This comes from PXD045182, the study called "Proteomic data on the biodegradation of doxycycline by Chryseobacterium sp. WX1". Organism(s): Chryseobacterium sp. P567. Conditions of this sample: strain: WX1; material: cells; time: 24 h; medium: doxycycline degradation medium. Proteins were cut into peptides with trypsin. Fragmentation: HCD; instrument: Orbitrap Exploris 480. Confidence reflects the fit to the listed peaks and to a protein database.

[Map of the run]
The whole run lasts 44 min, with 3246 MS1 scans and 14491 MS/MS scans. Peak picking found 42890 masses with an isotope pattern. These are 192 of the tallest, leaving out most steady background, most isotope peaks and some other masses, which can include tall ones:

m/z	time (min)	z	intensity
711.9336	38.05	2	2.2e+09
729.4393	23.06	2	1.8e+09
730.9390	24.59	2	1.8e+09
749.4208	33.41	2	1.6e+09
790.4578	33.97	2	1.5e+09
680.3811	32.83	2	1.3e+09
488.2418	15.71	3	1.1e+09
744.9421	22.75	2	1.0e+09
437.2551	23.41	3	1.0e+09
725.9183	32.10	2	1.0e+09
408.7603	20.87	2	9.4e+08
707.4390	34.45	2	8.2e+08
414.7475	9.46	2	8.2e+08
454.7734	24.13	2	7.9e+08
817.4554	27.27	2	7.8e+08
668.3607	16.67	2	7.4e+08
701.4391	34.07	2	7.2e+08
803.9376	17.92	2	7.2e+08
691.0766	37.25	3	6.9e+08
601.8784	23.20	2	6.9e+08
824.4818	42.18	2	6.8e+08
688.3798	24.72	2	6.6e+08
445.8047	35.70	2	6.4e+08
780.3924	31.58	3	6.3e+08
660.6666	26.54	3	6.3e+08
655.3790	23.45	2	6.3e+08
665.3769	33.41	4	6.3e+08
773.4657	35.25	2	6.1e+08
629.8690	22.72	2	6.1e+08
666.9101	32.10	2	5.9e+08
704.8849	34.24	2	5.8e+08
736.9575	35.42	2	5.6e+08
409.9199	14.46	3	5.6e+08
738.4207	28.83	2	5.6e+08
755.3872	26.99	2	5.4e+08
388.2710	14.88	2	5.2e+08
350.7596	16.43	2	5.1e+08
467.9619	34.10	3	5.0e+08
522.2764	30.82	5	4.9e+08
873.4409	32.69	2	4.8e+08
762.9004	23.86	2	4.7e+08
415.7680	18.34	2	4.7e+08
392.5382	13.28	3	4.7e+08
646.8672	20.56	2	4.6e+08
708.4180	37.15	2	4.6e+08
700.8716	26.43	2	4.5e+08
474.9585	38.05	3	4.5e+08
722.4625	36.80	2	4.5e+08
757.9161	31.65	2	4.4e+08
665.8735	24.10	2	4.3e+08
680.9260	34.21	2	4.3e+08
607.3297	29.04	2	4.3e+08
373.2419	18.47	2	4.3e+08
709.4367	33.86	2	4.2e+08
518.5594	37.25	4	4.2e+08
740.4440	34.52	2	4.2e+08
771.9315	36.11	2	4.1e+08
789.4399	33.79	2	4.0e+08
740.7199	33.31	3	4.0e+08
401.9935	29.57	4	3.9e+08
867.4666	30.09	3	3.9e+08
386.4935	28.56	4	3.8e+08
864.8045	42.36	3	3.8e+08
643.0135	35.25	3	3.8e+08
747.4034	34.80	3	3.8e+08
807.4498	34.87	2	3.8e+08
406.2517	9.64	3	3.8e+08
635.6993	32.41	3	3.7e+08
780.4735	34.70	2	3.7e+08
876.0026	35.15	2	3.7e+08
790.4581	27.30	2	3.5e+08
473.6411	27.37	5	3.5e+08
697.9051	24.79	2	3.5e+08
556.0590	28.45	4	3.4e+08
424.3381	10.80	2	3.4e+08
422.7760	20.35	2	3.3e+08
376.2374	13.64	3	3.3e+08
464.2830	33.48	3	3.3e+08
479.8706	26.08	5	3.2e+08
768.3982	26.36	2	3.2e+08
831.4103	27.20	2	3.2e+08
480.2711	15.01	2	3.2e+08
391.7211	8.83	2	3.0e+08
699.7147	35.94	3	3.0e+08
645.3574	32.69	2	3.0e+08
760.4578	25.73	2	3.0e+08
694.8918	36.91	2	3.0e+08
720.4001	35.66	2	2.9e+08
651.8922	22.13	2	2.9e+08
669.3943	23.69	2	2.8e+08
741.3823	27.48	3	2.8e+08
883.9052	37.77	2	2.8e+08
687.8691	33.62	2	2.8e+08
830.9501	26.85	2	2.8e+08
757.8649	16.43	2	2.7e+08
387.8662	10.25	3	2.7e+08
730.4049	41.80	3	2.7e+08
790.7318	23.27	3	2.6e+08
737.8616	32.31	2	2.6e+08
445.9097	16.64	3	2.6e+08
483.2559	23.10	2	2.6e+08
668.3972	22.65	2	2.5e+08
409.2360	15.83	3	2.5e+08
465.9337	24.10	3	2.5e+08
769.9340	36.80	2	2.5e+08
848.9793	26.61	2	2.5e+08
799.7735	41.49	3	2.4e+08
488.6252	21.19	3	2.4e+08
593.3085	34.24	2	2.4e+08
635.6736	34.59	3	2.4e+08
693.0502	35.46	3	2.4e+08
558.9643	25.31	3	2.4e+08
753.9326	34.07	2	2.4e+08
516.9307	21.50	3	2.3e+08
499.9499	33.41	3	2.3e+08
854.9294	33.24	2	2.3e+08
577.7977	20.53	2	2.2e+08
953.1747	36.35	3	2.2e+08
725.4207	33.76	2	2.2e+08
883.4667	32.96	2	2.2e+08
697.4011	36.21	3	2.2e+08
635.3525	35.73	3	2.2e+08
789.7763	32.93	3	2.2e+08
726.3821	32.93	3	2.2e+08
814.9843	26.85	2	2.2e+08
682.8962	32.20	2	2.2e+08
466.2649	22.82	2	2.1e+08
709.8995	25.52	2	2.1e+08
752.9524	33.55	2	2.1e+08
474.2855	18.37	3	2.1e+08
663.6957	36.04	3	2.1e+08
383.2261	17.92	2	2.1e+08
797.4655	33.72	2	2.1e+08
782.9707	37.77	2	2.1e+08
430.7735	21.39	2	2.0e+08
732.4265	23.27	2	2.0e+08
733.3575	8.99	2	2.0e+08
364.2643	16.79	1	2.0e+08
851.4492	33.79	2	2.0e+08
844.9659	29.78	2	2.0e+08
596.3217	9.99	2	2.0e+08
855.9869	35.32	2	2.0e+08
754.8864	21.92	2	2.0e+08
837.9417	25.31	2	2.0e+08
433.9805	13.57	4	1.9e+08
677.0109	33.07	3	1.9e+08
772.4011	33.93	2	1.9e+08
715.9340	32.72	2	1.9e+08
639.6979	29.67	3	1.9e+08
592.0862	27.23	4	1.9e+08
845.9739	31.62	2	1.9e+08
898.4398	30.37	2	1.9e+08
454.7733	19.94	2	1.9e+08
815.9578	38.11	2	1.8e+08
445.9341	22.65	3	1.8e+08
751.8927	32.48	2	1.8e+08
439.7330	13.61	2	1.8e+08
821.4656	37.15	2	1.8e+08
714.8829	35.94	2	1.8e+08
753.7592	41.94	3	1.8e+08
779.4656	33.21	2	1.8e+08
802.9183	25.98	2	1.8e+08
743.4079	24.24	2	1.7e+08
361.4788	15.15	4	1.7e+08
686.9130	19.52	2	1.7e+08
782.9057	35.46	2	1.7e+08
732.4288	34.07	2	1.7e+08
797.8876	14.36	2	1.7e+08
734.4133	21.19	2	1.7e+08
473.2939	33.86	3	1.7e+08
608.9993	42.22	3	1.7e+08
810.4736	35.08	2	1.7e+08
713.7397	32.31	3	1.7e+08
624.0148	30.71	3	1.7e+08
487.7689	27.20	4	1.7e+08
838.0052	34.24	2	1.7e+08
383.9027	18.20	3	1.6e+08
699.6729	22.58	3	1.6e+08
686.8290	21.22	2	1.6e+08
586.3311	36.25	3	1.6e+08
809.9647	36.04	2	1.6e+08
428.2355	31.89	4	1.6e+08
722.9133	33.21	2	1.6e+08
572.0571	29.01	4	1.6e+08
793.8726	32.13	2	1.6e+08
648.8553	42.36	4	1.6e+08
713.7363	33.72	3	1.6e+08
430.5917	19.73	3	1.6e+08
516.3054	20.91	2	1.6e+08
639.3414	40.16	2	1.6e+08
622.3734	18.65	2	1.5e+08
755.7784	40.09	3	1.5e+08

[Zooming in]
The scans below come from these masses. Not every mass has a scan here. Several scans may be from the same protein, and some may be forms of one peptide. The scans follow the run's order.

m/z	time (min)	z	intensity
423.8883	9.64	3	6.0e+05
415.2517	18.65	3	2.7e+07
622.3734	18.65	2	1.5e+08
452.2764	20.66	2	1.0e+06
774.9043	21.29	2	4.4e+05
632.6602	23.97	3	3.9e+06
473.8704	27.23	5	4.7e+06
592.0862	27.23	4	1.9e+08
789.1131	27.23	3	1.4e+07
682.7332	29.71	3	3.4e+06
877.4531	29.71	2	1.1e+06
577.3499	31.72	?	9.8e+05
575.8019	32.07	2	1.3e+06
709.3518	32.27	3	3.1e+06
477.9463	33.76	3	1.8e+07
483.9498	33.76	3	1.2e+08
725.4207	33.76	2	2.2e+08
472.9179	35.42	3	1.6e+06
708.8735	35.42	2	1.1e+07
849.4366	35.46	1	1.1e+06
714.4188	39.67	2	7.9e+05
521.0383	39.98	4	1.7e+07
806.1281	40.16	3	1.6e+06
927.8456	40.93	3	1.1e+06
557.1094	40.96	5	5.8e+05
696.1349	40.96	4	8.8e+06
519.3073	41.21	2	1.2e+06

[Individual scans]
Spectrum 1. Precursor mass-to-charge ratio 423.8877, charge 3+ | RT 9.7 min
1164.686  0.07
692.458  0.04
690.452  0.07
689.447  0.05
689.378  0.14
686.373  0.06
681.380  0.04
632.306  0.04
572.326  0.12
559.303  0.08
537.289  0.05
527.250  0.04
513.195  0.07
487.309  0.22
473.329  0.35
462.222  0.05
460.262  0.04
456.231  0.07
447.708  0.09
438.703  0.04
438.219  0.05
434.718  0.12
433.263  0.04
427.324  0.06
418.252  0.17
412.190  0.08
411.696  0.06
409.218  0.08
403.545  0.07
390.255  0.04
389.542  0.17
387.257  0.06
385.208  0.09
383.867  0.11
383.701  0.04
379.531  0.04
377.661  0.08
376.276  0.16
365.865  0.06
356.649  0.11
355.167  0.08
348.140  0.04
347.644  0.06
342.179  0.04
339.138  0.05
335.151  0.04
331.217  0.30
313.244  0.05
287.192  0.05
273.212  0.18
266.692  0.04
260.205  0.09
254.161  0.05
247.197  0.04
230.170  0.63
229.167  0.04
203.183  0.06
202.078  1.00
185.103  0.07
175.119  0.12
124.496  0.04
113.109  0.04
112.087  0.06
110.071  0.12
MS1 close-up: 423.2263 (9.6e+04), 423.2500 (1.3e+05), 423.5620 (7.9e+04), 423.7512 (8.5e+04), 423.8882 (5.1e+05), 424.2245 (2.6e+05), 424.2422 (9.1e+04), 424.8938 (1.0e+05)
Candidates: unidentified

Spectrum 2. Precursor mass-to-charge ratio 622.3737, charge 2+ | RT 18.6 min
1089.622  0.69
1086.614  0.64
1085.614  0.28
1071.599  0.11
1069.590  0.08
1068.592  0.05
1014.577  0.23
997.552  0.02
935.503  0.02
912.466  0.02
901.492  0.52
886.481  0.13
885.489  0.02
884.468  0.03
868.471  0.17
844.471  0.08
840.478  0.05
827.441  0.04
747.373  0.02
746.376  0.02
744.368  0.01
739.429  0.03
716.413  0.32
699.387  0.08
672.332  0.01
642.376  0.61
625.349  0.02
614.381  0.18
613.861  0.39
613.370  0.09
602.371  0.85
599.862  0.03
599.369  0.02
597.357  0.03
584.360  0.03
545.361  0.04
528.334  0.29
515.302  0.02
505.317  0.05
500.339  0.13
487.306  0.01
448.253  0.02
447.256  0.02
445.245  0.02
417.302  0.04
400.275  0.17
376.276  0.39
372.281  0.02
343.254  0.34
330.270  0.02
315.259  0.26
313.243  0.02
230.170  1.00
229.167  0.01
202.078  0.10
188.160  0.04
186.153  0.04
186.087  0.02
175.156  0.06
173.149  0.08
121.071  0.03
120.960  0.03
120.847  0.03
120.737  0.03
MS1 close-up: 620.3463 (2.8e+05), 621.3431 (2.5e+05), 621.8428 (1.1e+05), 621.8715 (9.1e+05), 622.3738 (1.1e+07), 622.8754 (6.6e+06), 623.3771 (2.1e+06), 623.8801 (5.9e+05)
Candidates:
1. [TMT6plex]-LGQNPEK[TMT6plex] (99%)
From: Phosphoribosylformylglycinamidine synthase (EU348_03130, A0A411DIW3, Chryseobacterium indologenes)
Fragment ions:
230.170  tag ion
602.371  y3+
642.376  b4+
901.492  y6+
613.861  precursor-NH3++
376.276  y1+
343.254  b1+
716.413  y4+
528.334  b3+
315.259  a1+
614.381  a4+
868.471  b6+
400.275  b2+
500.339  a3+
613.370  precursor-H2O++
844.471  y5+
699.387  y4-NH3+
505.317  y2+
840.478  a6+
827.441  y5-NH3+
884.468  y6-NH3+
739.429  b5+
584.360  y3-H2O+
186.087  GQ internal
625.349  b4-NH3+
372.281  a2+
487.306  y2-H2O+

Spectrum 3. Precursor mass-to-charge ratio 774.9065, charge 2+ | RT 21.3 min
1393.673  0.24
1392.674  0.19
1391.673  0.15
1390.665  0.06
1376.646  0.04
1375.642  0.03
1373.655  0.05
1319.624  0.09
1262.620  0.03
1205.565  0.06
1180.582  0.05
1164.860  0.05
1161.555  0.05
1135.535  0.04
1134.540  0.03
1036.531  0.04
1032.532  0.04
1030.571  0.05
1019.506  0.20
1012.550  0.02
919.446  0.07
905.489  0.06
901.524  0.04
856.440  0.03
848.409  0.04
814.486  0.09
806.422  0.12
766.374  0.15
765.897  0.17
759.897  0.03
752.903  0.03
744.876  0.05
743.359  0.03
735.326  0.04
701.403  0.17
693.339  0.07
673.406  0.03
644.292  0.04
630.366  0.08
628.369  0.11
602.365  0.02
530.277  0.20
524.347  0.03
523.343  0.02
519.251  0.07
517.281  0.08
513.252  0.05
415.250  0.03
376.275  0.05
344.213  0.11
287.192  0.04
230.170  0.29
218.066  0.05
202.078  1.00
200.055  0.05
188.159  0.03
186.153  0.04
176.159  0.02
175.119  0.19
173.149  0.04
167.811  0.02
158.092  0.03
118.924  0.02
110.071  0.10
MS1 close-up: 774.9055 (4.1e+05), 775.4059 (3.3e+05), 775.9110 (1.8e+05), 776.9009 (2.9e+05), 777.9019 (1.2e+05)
Candidates:
1. [TMT6plex]-GTELAISESQER (99%)
From: Phosphoribosylformylglycinamidine synthase (EU348_03130, A0A411DIW3, Chryseobacterium indologenes)
Fragment ions:
230.170  tag ion
175.119  y1+
765.897  precursor-H2O++
701.403  b5+
814.486  b6+
517.281  b3+
630.366  b4+
519.251  y4+
919.446  y8+
1032.532  y9+
848.409  y7+
901.524  b7+
287.192  b1+
735.326  y6+
158.092  y1-NH3+
1262.620  y11+
673.406  a5+
1012.550  b8-H2O+

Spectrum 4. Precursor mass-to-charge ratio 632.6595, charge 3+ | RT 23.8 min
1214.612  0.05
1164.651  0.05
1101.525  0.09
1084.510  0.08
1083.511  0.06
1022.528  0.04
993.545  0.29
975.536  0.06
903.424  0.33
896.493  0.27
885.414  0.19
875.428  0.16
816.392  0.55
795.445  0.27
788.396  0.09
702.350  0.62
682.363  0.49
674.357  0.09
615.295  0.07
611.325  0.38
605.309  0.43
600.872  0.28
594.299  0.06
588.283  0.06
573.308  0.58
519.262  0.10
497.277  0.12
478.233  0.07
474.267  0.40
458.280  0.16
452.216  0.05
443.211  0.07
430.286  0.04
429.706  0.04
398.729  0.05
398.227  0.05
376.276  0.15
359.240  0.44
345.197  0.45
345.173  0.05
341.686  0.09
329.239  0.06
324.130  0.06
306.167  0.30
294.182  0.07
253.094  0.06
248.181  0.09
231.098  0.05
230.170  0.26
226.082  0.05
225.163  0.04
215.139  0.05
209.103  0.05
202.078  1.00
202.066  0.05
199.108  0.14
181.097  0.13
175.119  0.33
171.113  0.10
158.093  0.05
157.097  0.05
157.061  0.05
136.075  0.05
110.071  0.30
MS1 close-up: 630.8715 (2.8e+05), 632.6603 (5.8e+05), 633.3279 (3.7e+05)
Candidates:
1. [TMT6plex]-DLDENSPTLAHN[Deamidated]AIR (99%)
From: Phosphoribosylformylglycinamidine synthase (EU348_03130, A0A411DIW3, Chryseobacterium indologenes)
Fragment ions:
702.350  b4+
573.308  b3+
816.392  b5+
682.363  y6+
345.197  b1+
359.240  y3+
474.267  y4+
611.325  y5+
903.424  b6+
175.119  y1+
110.071  H immonium
306.167  y5++
993.545  y9+
795.445  y7+
896.493  y8+
230.170  tag ion
885.414  b6-H2O+
875.428  a6+
458.280  b2+
199.108  PT internal
181.097  PT-H2O internal
497.277  y9++
171.113  PT-CO internal
1101.525  b8+
788.396  a5+
674.357  a4+
341.686  y6++
1084.510  b8-H2O+ iso1
253.094  HN[Deamidated] internal
594.299  y5-NH3+
975.536  y9-H2O+
1083.511  b8-H2O+
324.130  AHN[Deamidated] internal
209.103  AH internal
215.139  TL internal
158.093  y1-NH3+
1214.612  b9+
398.227  y7++
430.286  a2+

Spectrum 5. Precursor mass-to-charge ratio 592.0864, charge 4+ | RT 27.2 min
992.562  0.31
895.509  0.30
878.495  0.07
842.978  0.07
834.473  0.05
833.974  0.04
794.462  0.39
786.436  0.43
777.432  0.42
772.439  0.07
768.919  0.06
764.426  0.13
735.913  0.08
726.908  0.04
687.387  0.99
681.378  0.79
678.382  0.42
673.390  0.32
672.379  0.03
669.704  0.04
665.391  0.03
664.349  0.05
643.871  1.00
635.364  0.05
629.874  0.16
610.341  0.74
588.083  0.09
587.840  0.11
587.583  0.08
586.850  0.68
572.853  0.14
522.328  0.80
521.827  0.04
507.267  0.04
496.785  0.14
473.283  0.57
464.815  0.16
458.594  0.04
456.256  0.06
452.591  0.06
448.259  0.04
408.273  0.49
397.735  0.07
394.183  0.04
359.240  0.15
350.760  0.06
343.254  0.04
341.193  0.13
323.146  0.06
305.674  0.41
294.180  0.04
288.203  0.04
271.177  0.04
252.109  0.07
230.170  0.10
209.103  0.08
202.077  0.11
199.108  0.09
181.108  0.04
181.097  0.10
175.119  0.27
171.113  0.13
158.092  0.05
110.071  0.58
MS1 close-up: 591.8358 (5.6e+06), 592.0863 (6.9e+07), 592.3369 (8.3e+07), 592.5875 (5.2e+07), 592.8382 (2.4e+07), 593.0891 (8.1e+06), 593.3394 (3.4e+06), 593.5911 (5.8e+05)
Candidates:
1. [TMT6plex]-IK[TMT6plex]DLDENSPTLAHNAIR (99%)
From: Phosphoribosylformylglycinamidine synthase (EU348_03130, A0A411DIW3, Chryseobacterium indologenes)
Fragment ions:
643.871  b7++
687.387  b8++
522.328  b5++
681.378  y6+
610.341  y5+
586.850  b6++
110.071  H immonium
473.283  y4+
408.273  b3++
786.436  b10++
777.432  y7-NH3+
678.382  b8-H2O++
305.674  y5++
794.462  y7+
992.562  y9+
895.509  y8+
175.119  y1+
464.815  b4++
359.240  y3+
496.785  y9++
341.193  y6++
171.113  PT-CO internal
587.840  precursor-H2O++++ iso1
181.097  PT-H2O internal
230.170  tag ion
199.108  PT internal
587.583  precursor-H2O++++
735.913  b9++
209.103  AH internal
842.978  b11++
397.735  y7++
878.495  b12++
252.109  HN internal
456.256  y4-NH3+
323.146  AHN internal
350.760  b2++
158.092  y1-NH3+
834.473  b11-NH3++
664.349  y6-NH3+
635.364  b7-NH3++
726.908  b9-H2O++
394.183  AHNA internal
343.254  b1+
271.177  y2-NH3+
833.974  b11-H2O++
669.704  b14+++
181.108  AH-CO internal
448.259  y8++
288.203  y2+

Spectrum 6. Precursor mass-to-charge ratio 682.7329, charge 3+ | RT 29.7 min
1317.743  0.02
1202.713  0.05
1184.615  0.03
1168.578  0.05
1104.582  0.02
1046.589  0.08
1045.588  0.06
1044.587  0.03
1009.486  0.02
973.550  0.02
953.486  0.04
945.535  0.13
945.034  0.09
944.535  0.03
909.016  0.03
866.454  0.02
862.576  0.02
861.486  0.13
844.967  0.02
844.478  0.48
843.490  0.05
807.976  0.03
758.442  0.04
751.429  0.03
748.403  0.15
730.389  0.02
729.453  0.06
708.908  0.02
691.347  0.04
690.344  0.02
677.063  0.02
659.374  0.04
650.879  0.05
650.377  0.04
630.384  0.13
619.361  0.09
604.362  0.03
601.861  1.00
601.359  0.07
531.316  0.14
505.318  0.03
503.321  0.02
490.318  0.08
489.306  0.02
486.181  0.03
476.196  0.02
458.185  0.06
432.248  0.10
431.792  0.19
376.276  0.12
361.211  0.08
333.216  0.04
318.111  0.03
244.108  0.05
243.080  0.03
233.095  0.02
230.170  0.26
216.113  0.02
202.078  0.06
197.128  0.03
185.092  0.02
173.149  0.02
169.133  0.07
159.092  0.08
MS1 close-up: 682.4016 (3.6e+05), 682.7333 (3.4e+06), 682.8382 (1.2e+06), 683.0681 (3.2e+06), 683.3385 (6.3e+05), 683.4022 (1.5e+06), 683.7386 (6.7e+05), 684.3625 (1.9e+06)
Candidates:
1. [TMT6plex]-MAVVVDPQDK[TMT6plex]EK[TMT6plex] (99%)
From: Phosphoribosylformylglycinamidine synthase (EU348_03130, A0A411DIW3, Chryseobacterium indologenes)
Fragment ions:
601.861  y6++
844.478  b6+
230.170  tag ion
431.792  y3++
531.316  b3+
630.384  b4+
376.276  y1+
432.248  b2+
361.211  b1+
729.453  b5+
1202.713  y6+
843.490  y11++
758.442  y9++
333.216  a1+
659.374  y7++
807.976  y10++
505.318  y2+
1184.615  b9+
1317.743  y7+
677.063  precursor-NH3+++
708.908  y8++
862.576  y3+
489.306  y4++
503.321  a3+
730.389  QDK[TMT6plex]E internal

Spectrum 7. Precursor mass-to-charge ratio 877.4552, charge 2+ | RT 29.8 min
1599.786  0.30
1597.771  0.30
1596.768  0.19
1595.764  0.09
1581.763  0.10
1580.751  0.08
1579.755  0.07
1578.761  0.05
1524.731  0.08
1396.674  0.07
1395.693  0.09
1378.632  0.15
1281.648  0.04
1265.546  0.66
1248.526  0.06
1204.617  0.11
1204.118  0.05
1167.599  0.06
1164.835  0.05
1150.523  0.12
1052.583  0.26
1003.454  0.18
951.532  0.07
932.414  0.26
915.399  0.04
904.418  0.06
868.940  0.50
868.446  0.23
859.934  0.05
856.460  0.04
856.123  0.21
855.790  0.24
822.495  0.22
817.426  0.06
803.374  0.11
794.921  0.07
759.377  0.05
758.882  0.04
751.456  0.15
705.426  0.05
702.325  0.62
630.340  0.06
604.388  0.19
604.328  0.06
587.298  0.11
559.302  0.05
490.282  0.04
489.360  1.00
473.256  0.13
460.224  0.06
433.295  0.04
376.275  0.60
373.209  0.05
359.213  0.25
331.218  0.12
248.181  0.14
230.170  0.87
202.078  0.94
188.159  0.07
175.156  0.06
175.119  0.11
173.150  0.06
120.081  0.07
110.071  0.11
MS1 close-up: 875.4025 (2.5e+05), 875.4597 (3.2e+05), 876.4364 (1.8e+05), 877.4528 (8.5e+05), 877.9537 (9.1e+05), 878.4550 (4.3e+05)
Candidates:
1. [TMT6plex]-ENNDTEAFDLK[TMT6plex] (99%)
From: DUF4468 domain-containing protein (EU348_16125, A0A411DQM2, Chryseobacterium indologenes)
Fragment ions:
489.360  y2+
230.170  tag ion
1265.546  b9+
702.325  b4+
376.275  y1+
868.940  precursor-NH3++
932.414  b6+
1052.583  y7+
359.213  b1+
868.446  precursor-H2O++
822.495  y5+
604.388  y3+
1003.454  b7+
1378.632  b10+
751.456  y4+
473.256  b2+
331.218  a1+
1150.523  b8+
587.298  b3+
803.374  b5+
1395.693  y10+
120.081  F immonium
951.532  y6+
1167.599  y8+
904.418  a6+
1248.526  b9-NH3+
559.302  a3+
1281.648  y9+

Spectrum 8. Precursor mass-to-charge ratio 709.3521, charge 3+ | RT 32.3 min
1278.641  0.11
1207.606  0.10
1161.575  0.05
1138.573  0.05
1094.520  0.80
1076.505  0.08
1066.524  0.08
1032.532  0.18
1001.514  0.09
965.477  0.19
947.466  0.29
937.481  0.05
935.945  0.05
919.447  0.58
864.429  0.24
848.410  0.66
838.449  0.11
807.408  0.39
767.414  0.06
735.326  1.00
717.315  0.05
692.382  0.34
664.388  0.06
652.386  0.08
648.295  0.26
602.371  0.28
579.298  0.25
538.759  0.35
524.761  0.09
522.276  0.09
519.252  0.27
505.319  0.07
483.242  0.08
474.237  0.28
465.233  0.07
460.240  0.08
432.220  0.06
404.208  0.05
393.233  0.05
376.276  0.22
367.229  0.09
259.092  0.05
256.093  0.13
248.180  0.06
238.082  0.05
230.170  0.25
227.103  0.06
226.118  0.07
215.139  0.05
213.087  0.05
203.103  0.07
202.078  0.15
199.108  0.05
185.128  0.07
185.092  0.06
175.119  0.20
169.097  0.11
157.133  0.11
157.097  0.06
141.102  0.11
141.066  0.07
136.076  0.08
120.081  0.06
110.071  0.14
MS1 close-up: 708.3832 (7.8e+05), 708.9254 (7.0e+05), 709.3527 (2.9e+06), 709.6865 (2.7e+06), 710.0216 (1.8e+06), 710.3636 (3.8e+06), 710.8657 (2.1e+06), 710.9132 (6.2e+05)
Relative to scan 3, the neutral mass is about 577.24 Da heavier. Recurring here: scan 3's y1+, y4+, y6+, y7+, y8+ and y9+. Moved by the same mass: that scan's b1+ to 864.429 (b6+ here), b3+ to 1094.520 (b8+ here), b4+ to 1207.606 (b9+ here), b5+ to 1278.641 (b10+ here).
Candidates:
1. [TMT6plex]-YEGLN[Deamidated]GTELAISESQER (99%)
From: Phosphoribosylformylglycinamidine synthase (EU348_03130, A0A411DIW3, Chryseobacterium indologenes)
Fragment ions:
735.326  y6+
1094.520  b8+
848.410  y7+
919.447  y8+
807.408  b5+
692.382  b4+
947.466  b7-H2O+
519.252  y4+
648.295  y5+
579.298  b3+
230.170  tag ion
864.429  b6+
175.119  y1+
965.477  b7+
1032.532  y9+
1278.641  b10+
157.133  LA-CO internal
1207.606  b9+
522.276  b2+
1066.524  a8+
136.076  Y immonium
1076.505  b8-H2O+
185.128  LA internal
432.220  y3+
664.388  a4+
1161.575  y10+
393.233  b1+
717.315  y6-H2O+
937.481  a7+

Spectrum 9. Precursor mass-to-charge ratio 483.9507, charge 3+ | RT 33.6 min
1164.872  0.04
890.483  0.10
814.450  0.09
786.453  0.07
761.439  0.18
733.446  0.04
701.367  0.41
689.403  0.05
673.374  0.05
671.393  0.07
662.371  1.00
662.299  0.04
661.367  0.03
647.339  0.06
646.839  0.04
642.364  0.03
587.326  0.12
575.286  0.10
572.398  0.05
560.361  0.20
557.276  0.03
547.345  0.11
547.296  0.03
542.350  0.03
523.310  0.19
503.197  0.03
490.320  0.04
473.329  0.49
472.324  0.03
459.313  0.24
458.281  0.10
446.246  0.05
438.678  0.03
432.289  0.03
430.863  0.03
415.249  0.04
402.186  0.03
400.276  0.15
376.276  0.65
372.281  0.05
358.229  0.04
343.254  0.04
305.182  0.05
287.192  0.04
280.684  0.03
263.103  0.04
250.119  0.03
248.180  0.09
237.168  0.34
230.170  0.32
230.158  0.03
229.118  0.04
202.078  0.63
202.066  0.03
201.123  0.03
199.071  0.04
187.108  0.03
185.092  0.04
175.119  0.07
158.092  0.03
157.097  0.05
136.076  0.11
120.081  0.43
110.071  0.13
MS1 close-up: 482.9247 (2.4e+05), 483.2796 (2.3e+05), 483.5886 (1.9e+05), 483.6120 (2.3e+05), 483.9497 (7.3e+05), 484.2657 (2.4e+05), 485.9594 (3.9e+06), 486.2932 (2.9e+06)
Candidates:
1. [TMT6plex]-GIFDVESPK[TMT6plex] (98%)
From: Phosphoribosylformylglycinamidine synthase (EU348_03130, A0A411DIW3, Chryseobacterium indologenes)
Fragment ions:
662.371  b4+
376.276  y1+
473.329  y2+
120.081  F immonium
237.168  y2++
230.170  tag ion
560.361  y3+
761.439  b5+
400.276  b2+
547.345  b3+
890.483  b6+
671.393  y4-H2O+
372.281  a2+
689.403  y4+
157.097  SP-CO internal
287.192  b1+
263.103  FD internal
229.118  VE internal
185.092  SP internal
733.446  a5+
542.350  y3-H2O+
201.123  VE-CO internal
280.684  y3++

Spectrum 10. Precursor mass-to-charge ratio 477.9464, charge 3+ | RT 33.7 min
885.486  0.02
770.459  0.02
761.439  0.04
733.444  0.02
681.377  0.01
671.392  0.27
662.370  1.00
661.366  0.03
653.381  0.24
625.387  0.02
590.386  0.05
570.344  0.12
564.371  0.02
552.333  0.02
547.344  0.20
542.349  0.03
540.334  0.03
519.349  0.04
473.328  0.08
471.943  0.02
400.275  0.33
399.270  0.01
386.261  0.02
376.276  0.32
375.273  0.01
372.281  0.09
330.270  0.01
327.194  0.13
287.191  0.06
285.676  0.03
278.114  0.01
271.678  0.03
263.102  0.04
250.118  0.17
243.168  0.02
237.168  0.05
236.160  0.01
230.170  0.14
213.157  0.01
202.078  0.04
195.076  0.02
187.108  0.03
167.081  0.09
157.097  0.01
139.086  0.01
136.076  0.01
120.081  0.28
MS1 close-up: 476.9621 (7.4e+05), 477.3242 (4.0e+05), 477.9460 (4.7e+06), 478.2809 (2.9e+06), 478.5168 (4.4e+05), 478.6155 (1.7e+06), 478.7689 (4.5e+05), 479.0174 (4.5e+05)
Against scan 9, this peptide measures about 18.01 Da lighter. Recurring here: that scan's b1+, b2+, b3+, b4+, b5+, y1+, y2+ and y2++. Shifted by that mass, divided by the ion's charge: scan 9's y3+ to 542.349, y3++ to 271.678, y4+ to 671.392.
Candidates:
1. [TMT6plex]-GIFDVES[Dehydrated]PK[TMT6plex] (85%)
2. another sequence or form (15%)
From: Phosphoribosylformylglycinamidine synthase (EU348_03130, A0A411DIW3, Chryseobacterium indologenes)
Fragment ions:
662.370  b4+
400.275  b2+
376.276  y1+
120.081  F immonium
671.392  y4+
653.381  y4-H2O+
547.344  b3+
230.170  tag ion
327.194  y4-H2O++
167.081  S[Dehydrated]P internal
372.281  a2+
473.328  y2+
287.191  b1+
237.168  y2++
761.439  b5+
263.102  FD internal
519.349  a3+
542.349  y3+
271.678  y3++
733.444  a5+
770.459  y5+
885.486  y6+
471.943  precursor-H2O+++
139.086  S[Dehydrated]P-CO internal

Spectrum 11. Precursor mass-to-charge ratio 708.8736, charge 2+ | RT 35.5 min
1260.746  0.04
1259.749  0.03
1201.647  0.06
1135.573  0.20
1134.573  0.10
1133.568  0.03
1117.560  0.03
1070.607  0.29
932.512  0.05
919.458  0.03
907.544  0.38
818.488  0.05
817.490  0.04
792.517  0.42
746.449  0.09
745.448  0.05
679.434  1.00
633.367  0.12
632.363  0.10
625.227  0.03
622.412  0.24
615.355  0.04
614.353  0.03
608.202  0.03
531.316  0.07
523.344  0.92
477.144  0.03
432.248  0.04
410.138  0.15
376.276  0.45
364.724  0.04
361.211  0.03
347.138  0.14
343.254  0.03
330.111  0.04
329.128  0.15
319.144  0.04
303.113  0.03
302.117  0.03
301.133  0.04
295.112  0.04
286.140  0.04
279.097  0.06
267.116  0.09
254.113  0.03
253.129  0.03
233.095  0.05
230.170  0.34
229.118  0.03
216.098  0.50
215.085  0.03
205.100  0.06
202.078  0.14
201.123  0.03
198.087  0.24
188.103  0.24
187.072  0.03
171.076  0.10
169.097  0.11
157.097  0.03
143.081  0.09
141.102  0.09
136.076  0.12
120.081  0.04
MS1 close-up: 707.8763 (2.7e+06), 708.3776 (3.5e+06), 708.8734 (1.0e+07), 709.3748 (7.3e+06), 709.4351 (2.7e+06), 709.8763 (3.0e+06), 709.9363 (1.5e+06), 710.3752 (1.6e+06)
Candidates:
1. NTMYDLGVFK[TMT6plex] (99%)
From: Tetraacyldisaccharide 4'-kinase (lpxK, A0A411DHL3, Chryseobacterium indologenes)
Fragment ions:
679.434  y4+
523.344  y2+
216.098  b2+
376.276  y1+
792.517  y5+
907.544  y6+
230.170  tag ion
1070.607  y7+
198.087  b2-H2O+
188.103  a2+
622.412  y3+
410.138  MYD internal
329.128  b3-H2O+
347.138  b3+
136.076  Y immonium
267.116  MY-CO internal
1201.647  y8+
279.097  YD internal
205.100  TM-CO internal
233.095  TM internal
120.081  F immonium
286.140  DLG internal
330.111  b3-NH3+
319.144  a3+
295.112  MY internal
201.123  DL-CO internal
215.085  TM-H2O internal
608.202  b5-NH3+
229.118  DL internal
157.097  GV internal
625.227  b5+

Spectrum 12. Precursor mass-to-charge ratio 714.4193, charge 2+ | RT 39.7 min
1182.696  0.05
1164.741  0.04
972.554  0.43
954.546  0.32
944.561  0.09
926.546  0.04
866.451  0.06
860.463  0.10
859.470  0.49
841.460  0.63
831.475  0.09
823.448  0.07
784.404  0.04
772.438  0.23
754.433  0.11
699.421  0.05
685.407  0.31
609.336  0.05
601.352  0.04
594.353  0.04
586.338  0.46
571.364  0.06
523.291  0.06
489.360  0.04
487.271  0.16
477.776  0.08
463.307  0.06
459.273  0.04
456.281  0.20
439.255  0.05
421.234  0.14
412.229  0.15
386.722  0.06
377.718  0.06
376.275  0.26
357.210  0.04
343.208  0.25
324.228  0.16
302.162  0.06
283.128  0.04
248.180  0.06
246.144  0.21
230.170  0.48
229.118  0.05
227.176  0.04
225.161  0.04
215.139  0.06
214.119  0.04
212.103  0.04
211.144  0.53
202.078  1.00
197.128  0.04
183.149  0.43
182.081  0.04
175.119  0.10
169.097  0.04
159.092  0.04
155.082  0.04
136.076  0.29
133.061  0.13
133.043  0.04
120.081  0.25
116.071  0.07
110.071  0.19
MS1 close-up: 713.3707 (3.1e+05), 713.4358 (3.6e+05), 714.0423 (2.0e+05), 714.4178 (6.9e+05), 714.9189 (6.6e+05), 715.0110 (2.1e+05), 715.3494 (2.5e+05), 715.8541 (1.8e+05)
Candidates:
1. [TMT6plex]-EGAVVSSLPLIN (99%)
From: Phosphoribosylformylglycinamidine synthase (EU348_03130, A0A411DIW3, Chryseobacterium indologenes)
Fragment ions:
841.460  b7-H2O+
859.470  b7+
230.170  tag ion
586.338  b4+
972.554  b8+
954.546  b8-H2O+
685.407  b5+
772.438  b6+
246.144  y2+
456.281  y4+
487.271  b3+
324.228  LPL internal
133.061  y1+
754.433  b6-H2O+
831.475  a7+
944.561  a8+
1182.696  b10+
229.118  y2-NH3+
439.255  y4-NH3+
459.273  a3+
357.210  AVVS internal

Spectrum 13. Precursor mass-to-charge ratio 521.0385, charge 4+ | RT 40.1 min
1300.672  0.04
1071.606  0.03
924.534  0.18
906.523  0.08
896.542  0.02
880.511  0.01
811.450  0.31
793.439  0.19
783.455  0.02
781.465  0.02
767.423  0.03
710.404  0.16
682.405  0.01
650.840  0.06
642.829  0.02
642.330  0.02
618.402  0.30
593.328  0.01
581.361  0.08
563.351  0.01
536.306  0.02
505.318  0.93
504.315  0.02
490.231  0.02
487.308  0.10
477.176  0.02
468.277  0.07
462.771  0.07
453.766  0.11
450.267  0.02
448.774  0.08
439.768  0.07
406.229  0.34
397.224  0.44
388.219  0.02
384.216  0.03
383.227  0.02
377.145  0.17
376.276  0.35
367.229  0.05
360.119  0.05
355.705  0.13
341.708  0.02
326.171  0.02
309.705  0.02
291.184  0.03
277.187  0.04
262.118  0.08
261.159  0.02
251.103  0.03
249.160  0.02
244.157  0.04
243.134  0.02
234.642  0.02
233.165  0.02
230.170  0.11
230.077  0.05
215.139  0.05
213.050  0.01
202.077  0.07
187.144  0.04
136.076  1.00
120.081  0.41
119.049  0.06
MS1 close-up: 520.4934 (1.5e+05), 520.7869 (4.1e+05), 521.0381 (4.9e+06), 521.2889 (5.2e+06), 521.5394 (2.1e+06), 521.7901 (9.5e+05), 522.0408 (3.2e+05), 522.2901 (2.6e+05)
Candidates:
1. [TMT6plex]-HTLETIFNDYIEK[TMT6plex] (99%)
From: Phosphoribosylformylglycinamidine synthase (EU348_03130, A0A411DIW3, Chryseobacterium indologenes)
Fragment ions:
136.076  Y immonium
505.318  y2+
397.224  b5-H2O++
120.081  F immonium
376.276  y1+
406.229  b5++
811.450  b5+
618.402  y3+
793.439  b5-H2O+
924.534  b6+
377.145  FND internal
710.404  b4+
355.705  b4++
230.170  tag ion
453.766  b6-H2O++
487.308  y2-H2O+
581.361  b3+
262.118  FN internal
906.523  b6-H2O+
468.277  b2+
462.771  b6++
650.840  b9++
367.229  b1+
230.077  ND internal
215.139  TL internal
187.144  TL-CO internal
244.157  y2-H2O++
1300.672  b9+
291.184  b3++
1071.606  b7+
896.542  a6+
234.642  b2++
536.306  b7++
781.465  y4+
642.829  b9-NH3++ iso1
642.330  b9-NH3++
233.165  IF-CO internal
243.134  LE internal
261.159  IF internal
490.231  IFND internal
450.267  b2-H2O+
783.455  a5+
309.705  y3++
563.351  b3-H2O+
593.328  b8++
682.405  a4+

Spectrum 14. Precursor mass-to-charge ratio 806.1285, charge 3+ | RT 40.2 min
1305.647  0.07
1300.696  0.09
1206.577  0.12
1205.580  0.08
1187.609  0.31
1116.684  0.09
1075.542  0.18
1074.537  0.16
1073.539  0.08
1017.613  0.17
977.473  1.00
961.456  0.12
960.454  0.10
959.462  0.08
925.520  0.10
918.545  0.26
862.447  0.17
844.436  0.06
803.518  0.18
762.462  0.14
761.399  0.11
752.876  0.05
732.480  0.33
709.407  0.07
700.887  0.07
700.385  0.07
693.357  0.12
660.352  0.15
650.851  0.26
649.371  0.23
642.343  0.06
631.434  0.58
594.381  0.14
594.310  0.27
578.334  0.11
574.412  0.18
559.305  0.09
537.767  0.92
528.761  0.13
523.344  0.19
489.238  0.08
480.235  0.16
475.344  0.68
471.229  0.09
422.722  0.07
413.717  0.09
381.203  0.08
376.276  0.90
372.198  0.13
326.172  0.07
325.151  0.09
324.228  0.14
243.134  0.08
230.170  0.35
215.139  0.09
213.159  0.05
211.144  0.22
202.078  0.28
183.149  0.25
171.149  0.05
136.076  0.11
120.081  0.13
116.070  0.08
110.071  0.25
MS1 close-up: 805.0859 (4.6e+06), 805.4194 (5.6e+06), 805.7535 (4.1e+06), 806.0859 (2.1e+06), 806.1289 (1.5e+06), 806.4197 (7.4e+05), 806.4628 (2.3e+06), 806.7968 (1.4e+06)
Candidates:
1. [TMT6plex]-GTGNTTTDPLVVIDGTGVIK[TMT6plex] (90%)
From: C1q domain-containing protein (EG352_00800, A0AAD1DU45, Chryseobacterium indologenes)
Fragment ions:
977.473  b8+
376.276  y1+
230.170  tag ion
1187.609  b10+
918.545  y7+
803.518  y6+
862.447  b7+
660.352  b5+
761.399  b6+
960.454  b8-NH3+
559.305  b4+
959.462  b8-H2O+
326.172  DPL internal
844.436  b7-H2O+
642.343  b5-H2O+

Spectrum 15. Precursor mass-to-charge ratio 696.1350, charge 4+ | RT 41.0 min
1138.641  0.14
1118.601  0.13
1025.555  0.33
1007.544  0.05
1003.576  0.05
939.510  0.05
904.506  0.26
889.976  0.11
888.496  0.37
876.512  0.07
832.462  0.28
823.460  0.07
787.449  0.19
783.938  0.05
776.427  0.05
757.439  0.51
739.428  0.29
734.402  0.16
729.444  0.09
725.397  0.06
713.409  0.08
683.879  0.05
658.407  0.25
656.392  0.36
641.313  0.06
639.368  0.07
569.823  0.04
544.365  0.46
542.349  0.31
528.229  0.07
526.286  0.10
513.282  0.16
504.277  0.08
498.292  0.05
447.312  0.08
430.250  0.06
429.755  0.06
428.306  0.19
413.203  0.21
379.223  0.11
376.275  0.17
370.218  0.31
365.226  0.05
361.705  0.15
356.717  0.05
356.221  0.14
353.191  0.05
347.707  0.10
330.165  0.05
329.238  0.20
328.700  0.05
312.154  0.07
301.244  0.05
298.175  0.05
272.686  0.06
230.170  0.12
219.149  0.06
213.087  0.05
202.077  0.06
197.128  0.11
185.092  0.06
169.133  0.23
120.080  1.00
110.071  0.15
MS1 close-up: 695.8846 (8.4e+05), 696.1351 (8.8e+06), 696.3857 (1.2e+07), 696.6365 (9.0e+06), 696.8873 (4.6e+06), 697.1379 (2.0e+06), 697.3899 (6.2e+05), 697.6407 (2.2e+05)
Candidates:
1. [TMT6plex]-VVNNTFVDPVTDILHTENPAK[TMT6plex] (99%)
From: Phosphoribosylformylglycinamidine synthase (EU348_03130, A0A411DIW3, Chryseobacterium indologenes)
Fragment ions:
120.080  F immonium
757.439  b5+
544.365  y3+
888.496  y6+
656.392  b4+
1025.555  y7+
542.349  b3+
739.428  b5-H2O+
832.462  y13++
904.506  b6+
658.407  y4+
169.133  PV-CO internal
413.203  DPVT internal
329.238  b1+
787.449  y5+
428.306  b2+
376.275  y1+
513.282  y7++
734.402  y11++
110.071  H immonium
1138.641  y8+
1118.601  b8+
230.170  tag ion
197.128  PV internal
889.976  y14++
526.286  PVTDI internal
729.444  a5+
447.312  y2+
504.277  y7-H2O++
823.460  y13-H2O++
312.154  VDP internal
639.368  b4-NH3+
876.512  a6+
185.092  DP-CO internal
725.397  y11-H2O++
272.686  y3++
213.087  DP internal
1007.544  y7-H2O+
1003.576  b7+
298.175  PVT internal
783.938  y12++
301.244  a1+
330.165  TDI internal
683.879  y10++
939.510  y15++
569.823  y8++

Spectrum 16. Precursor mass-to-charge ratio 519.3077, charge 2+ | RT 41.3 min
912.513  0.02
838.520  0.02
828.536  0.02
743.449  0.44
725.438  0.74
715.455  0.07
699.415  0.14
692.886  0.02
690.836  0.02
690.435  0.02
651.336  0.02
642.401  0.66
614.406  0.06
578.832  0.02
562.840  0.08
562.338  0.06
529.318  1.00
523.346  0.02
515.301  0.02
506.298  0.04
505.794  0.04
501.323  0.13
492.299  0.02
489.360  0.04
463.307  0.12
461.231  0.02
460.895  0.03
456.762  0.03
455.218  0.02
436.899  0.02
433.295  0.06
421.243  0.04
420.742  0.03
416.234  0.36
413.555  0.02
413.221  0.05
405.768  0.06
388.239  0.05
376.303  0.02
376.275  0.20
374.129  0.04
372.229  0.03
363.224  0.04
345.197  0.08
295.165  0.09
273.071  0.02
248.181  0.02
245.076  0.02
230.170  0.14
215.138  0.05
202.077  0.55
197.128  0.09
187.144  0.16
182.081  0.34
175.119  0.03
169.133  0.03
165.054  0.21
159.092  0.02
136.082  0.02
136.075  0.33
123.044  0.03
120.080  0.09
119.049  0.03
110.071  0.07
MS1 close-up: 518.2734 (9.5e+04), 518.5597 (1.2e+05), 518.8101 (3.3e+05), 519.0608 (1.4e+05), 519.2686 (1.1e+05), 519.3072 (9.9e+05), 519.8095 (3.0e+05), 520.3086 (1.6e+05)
Candidates:
1. [TMT6plex]-DALLTLY (99%)
From: Glycerol acyltransferase (AOB46_09110, A0A0N0ZUQ9, Chryseobacterium indologenes)
Fragment ions:
529.318  b3+
725.438  b5-H2O+
642.401  b4+
743.449  b5+
416.234  b2+
182.081  y1+
136.075  Y immonium
187.144  LT-CO internal
230.170  tag ion
501.323  a3+
197.128  LT-H2O internal
295.165  y2+
345.197  b1+
715.455  a5+
614.406  a4+
215.138  LT internal
388.239  a2+
838.520  b6-H2O+

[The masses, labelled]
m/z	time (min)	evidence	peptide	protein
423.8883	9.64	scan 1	not assigned	-
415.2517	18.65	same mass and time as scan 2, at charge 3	[TMT6plex]-LGQNPEK[TMT6plex]	Phosphoribosylformylglycinamidine synthase (A0A411DIW3)
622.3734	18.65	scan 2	[TMT6plex]-LGQNPEK[TMT6plex]	Phosphoribosylformylglycinamidine synthase (A0A411DIW3)
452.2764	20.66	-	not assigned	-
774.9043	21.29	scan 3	[TMT6plex]-GTELAISESQER	Phosphoribosylformylglycinamidine synthase (A0A411DIW3)
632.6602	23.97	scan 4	[TMT6plex]-DLDENSPTLAHN[Deamidated]AIR	Phosphoribosylformylglycinamidine synthase (A0A411DIW3)
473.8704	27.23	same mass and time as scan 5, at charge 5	[TMT6plex]-IK[TMT6plex]DLDENSPTLAHNAIR	Phosphoribosylformylglycinamidine synthase (A0A411DIW3)
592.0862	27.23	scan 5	[TMT6plex]-IK[TMT6plex]DLDENSPTLAHNAIR	Phosphoribosylformylglycinamidine synthase (A0A411DIW3)
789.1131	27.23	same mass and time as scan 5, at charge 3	[TMT6plex]-IK[TMT6plex]DLDENSPTLAHNAIR	Phosphoribosylformylglycinamidine synthase (A0A411DIW3)
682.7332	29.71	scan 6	[TMT6plex]-MAVVVDPQDK[TMT6plex]EK[TMT6plex]	Phosphoribosylformylglycinamidine synthase (A0A411DIW3)
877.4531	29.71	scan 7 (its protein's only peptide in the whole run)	[TMT6plex]-ENNDTEAFDLK[TMT6plex]	DUF4468 domain-containing protein (A0A411DQM2) (rests on one peptide)
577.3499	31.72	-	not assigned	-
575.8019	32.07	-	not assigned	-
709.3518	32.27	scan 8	[TMT6plex]-YEGLN[Deamidated]GTELAISESQER	Phosphoribosylformylglycinamidine synthase (A0A411DIW3)
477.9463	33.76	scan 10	[TMT6plex]-GIFDVES[Dehydrated]PK[TMT6plex]	Phosphoribosylformylglycinamidine synthase (A0A411DIW3)
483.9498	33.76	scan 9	[TMT6plex]-GIFDVESPK[TMT6plex]	Phosphoribosylformylglycinamidine synthase (A0A411DIW3)
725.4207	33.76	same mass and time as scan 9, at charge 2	[TMT6plex]-GIFDVESPK[TMT6plex]	Phosphoribosylformylglycinamidine synthase (A0A411DIW3)
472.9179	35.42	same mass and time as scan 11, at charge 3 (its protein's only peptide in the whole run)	NTMYDLGVFK[TMT6plex]	lpxK (rests on one peptide)
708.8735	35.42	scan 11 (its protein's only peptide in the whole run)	NTMYDLGVFK[TMT6plex]	lpxK (rests on one peptide)
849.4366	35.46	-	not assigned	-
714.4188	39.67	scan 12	[TMT6plex]-EGAVVSSLPLIN	Phosphoribosylformylglycinamidine synthase (A0A411DIW3)
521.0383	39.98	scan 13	[TMT6plex]-HTLETIFNDYIEK[TMT6plex]	Phosphoribosylformylglycinamidine synthase (A0A411DIW3)
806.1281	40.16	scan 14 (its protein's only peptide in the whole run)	[TMT6plex]-GTGNTTTDPLVVIDGTGVIK[TMT6plex]	C1q domain-containing protein (A0AAD1DU45) (rests on one peptide)
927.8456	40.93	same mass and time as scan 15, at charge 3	[TMT6plex]-VVNNTFVDPVTDILHTENPAK[TMT6plex]	Phosphoribosylformylglycinamidine synthase (A0A411DIW3)
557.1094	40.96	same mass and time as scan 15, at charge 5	[TMT6plex]-VVNNTFVDPVTDILHTENPAK[TMT6plex]	Phosphoribosylformylglycinamidine synthase (A0A411DIW3)
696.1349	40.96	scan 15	[TMT6plex]-VVNNTFVDPVTDILHTENPAK[TMT6plex]	Phosphoribosylformylglycinamidine synthase (A0A411DIW3)
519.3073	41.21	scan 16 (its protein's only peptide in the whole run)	[TMT6plex]-DALLTLY	Glycerol acyltransferase (A0A0N0ZUQ9) (rests on one peptide)

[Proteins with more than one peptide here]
- Scans 2, 3, 4, 5, 6, 8, 9, 10, 12, 13 and 15: 10 peptides of Phosphoribosylformylglycinamidine synthase (EU348_03130, A0A411DIW3, Chryseobacterium indologenes). These scans cover residues 13-21, 55-75, 238-250, 526-554, 737-743, 993-1004 and 1090-1106 of its 1231 residues.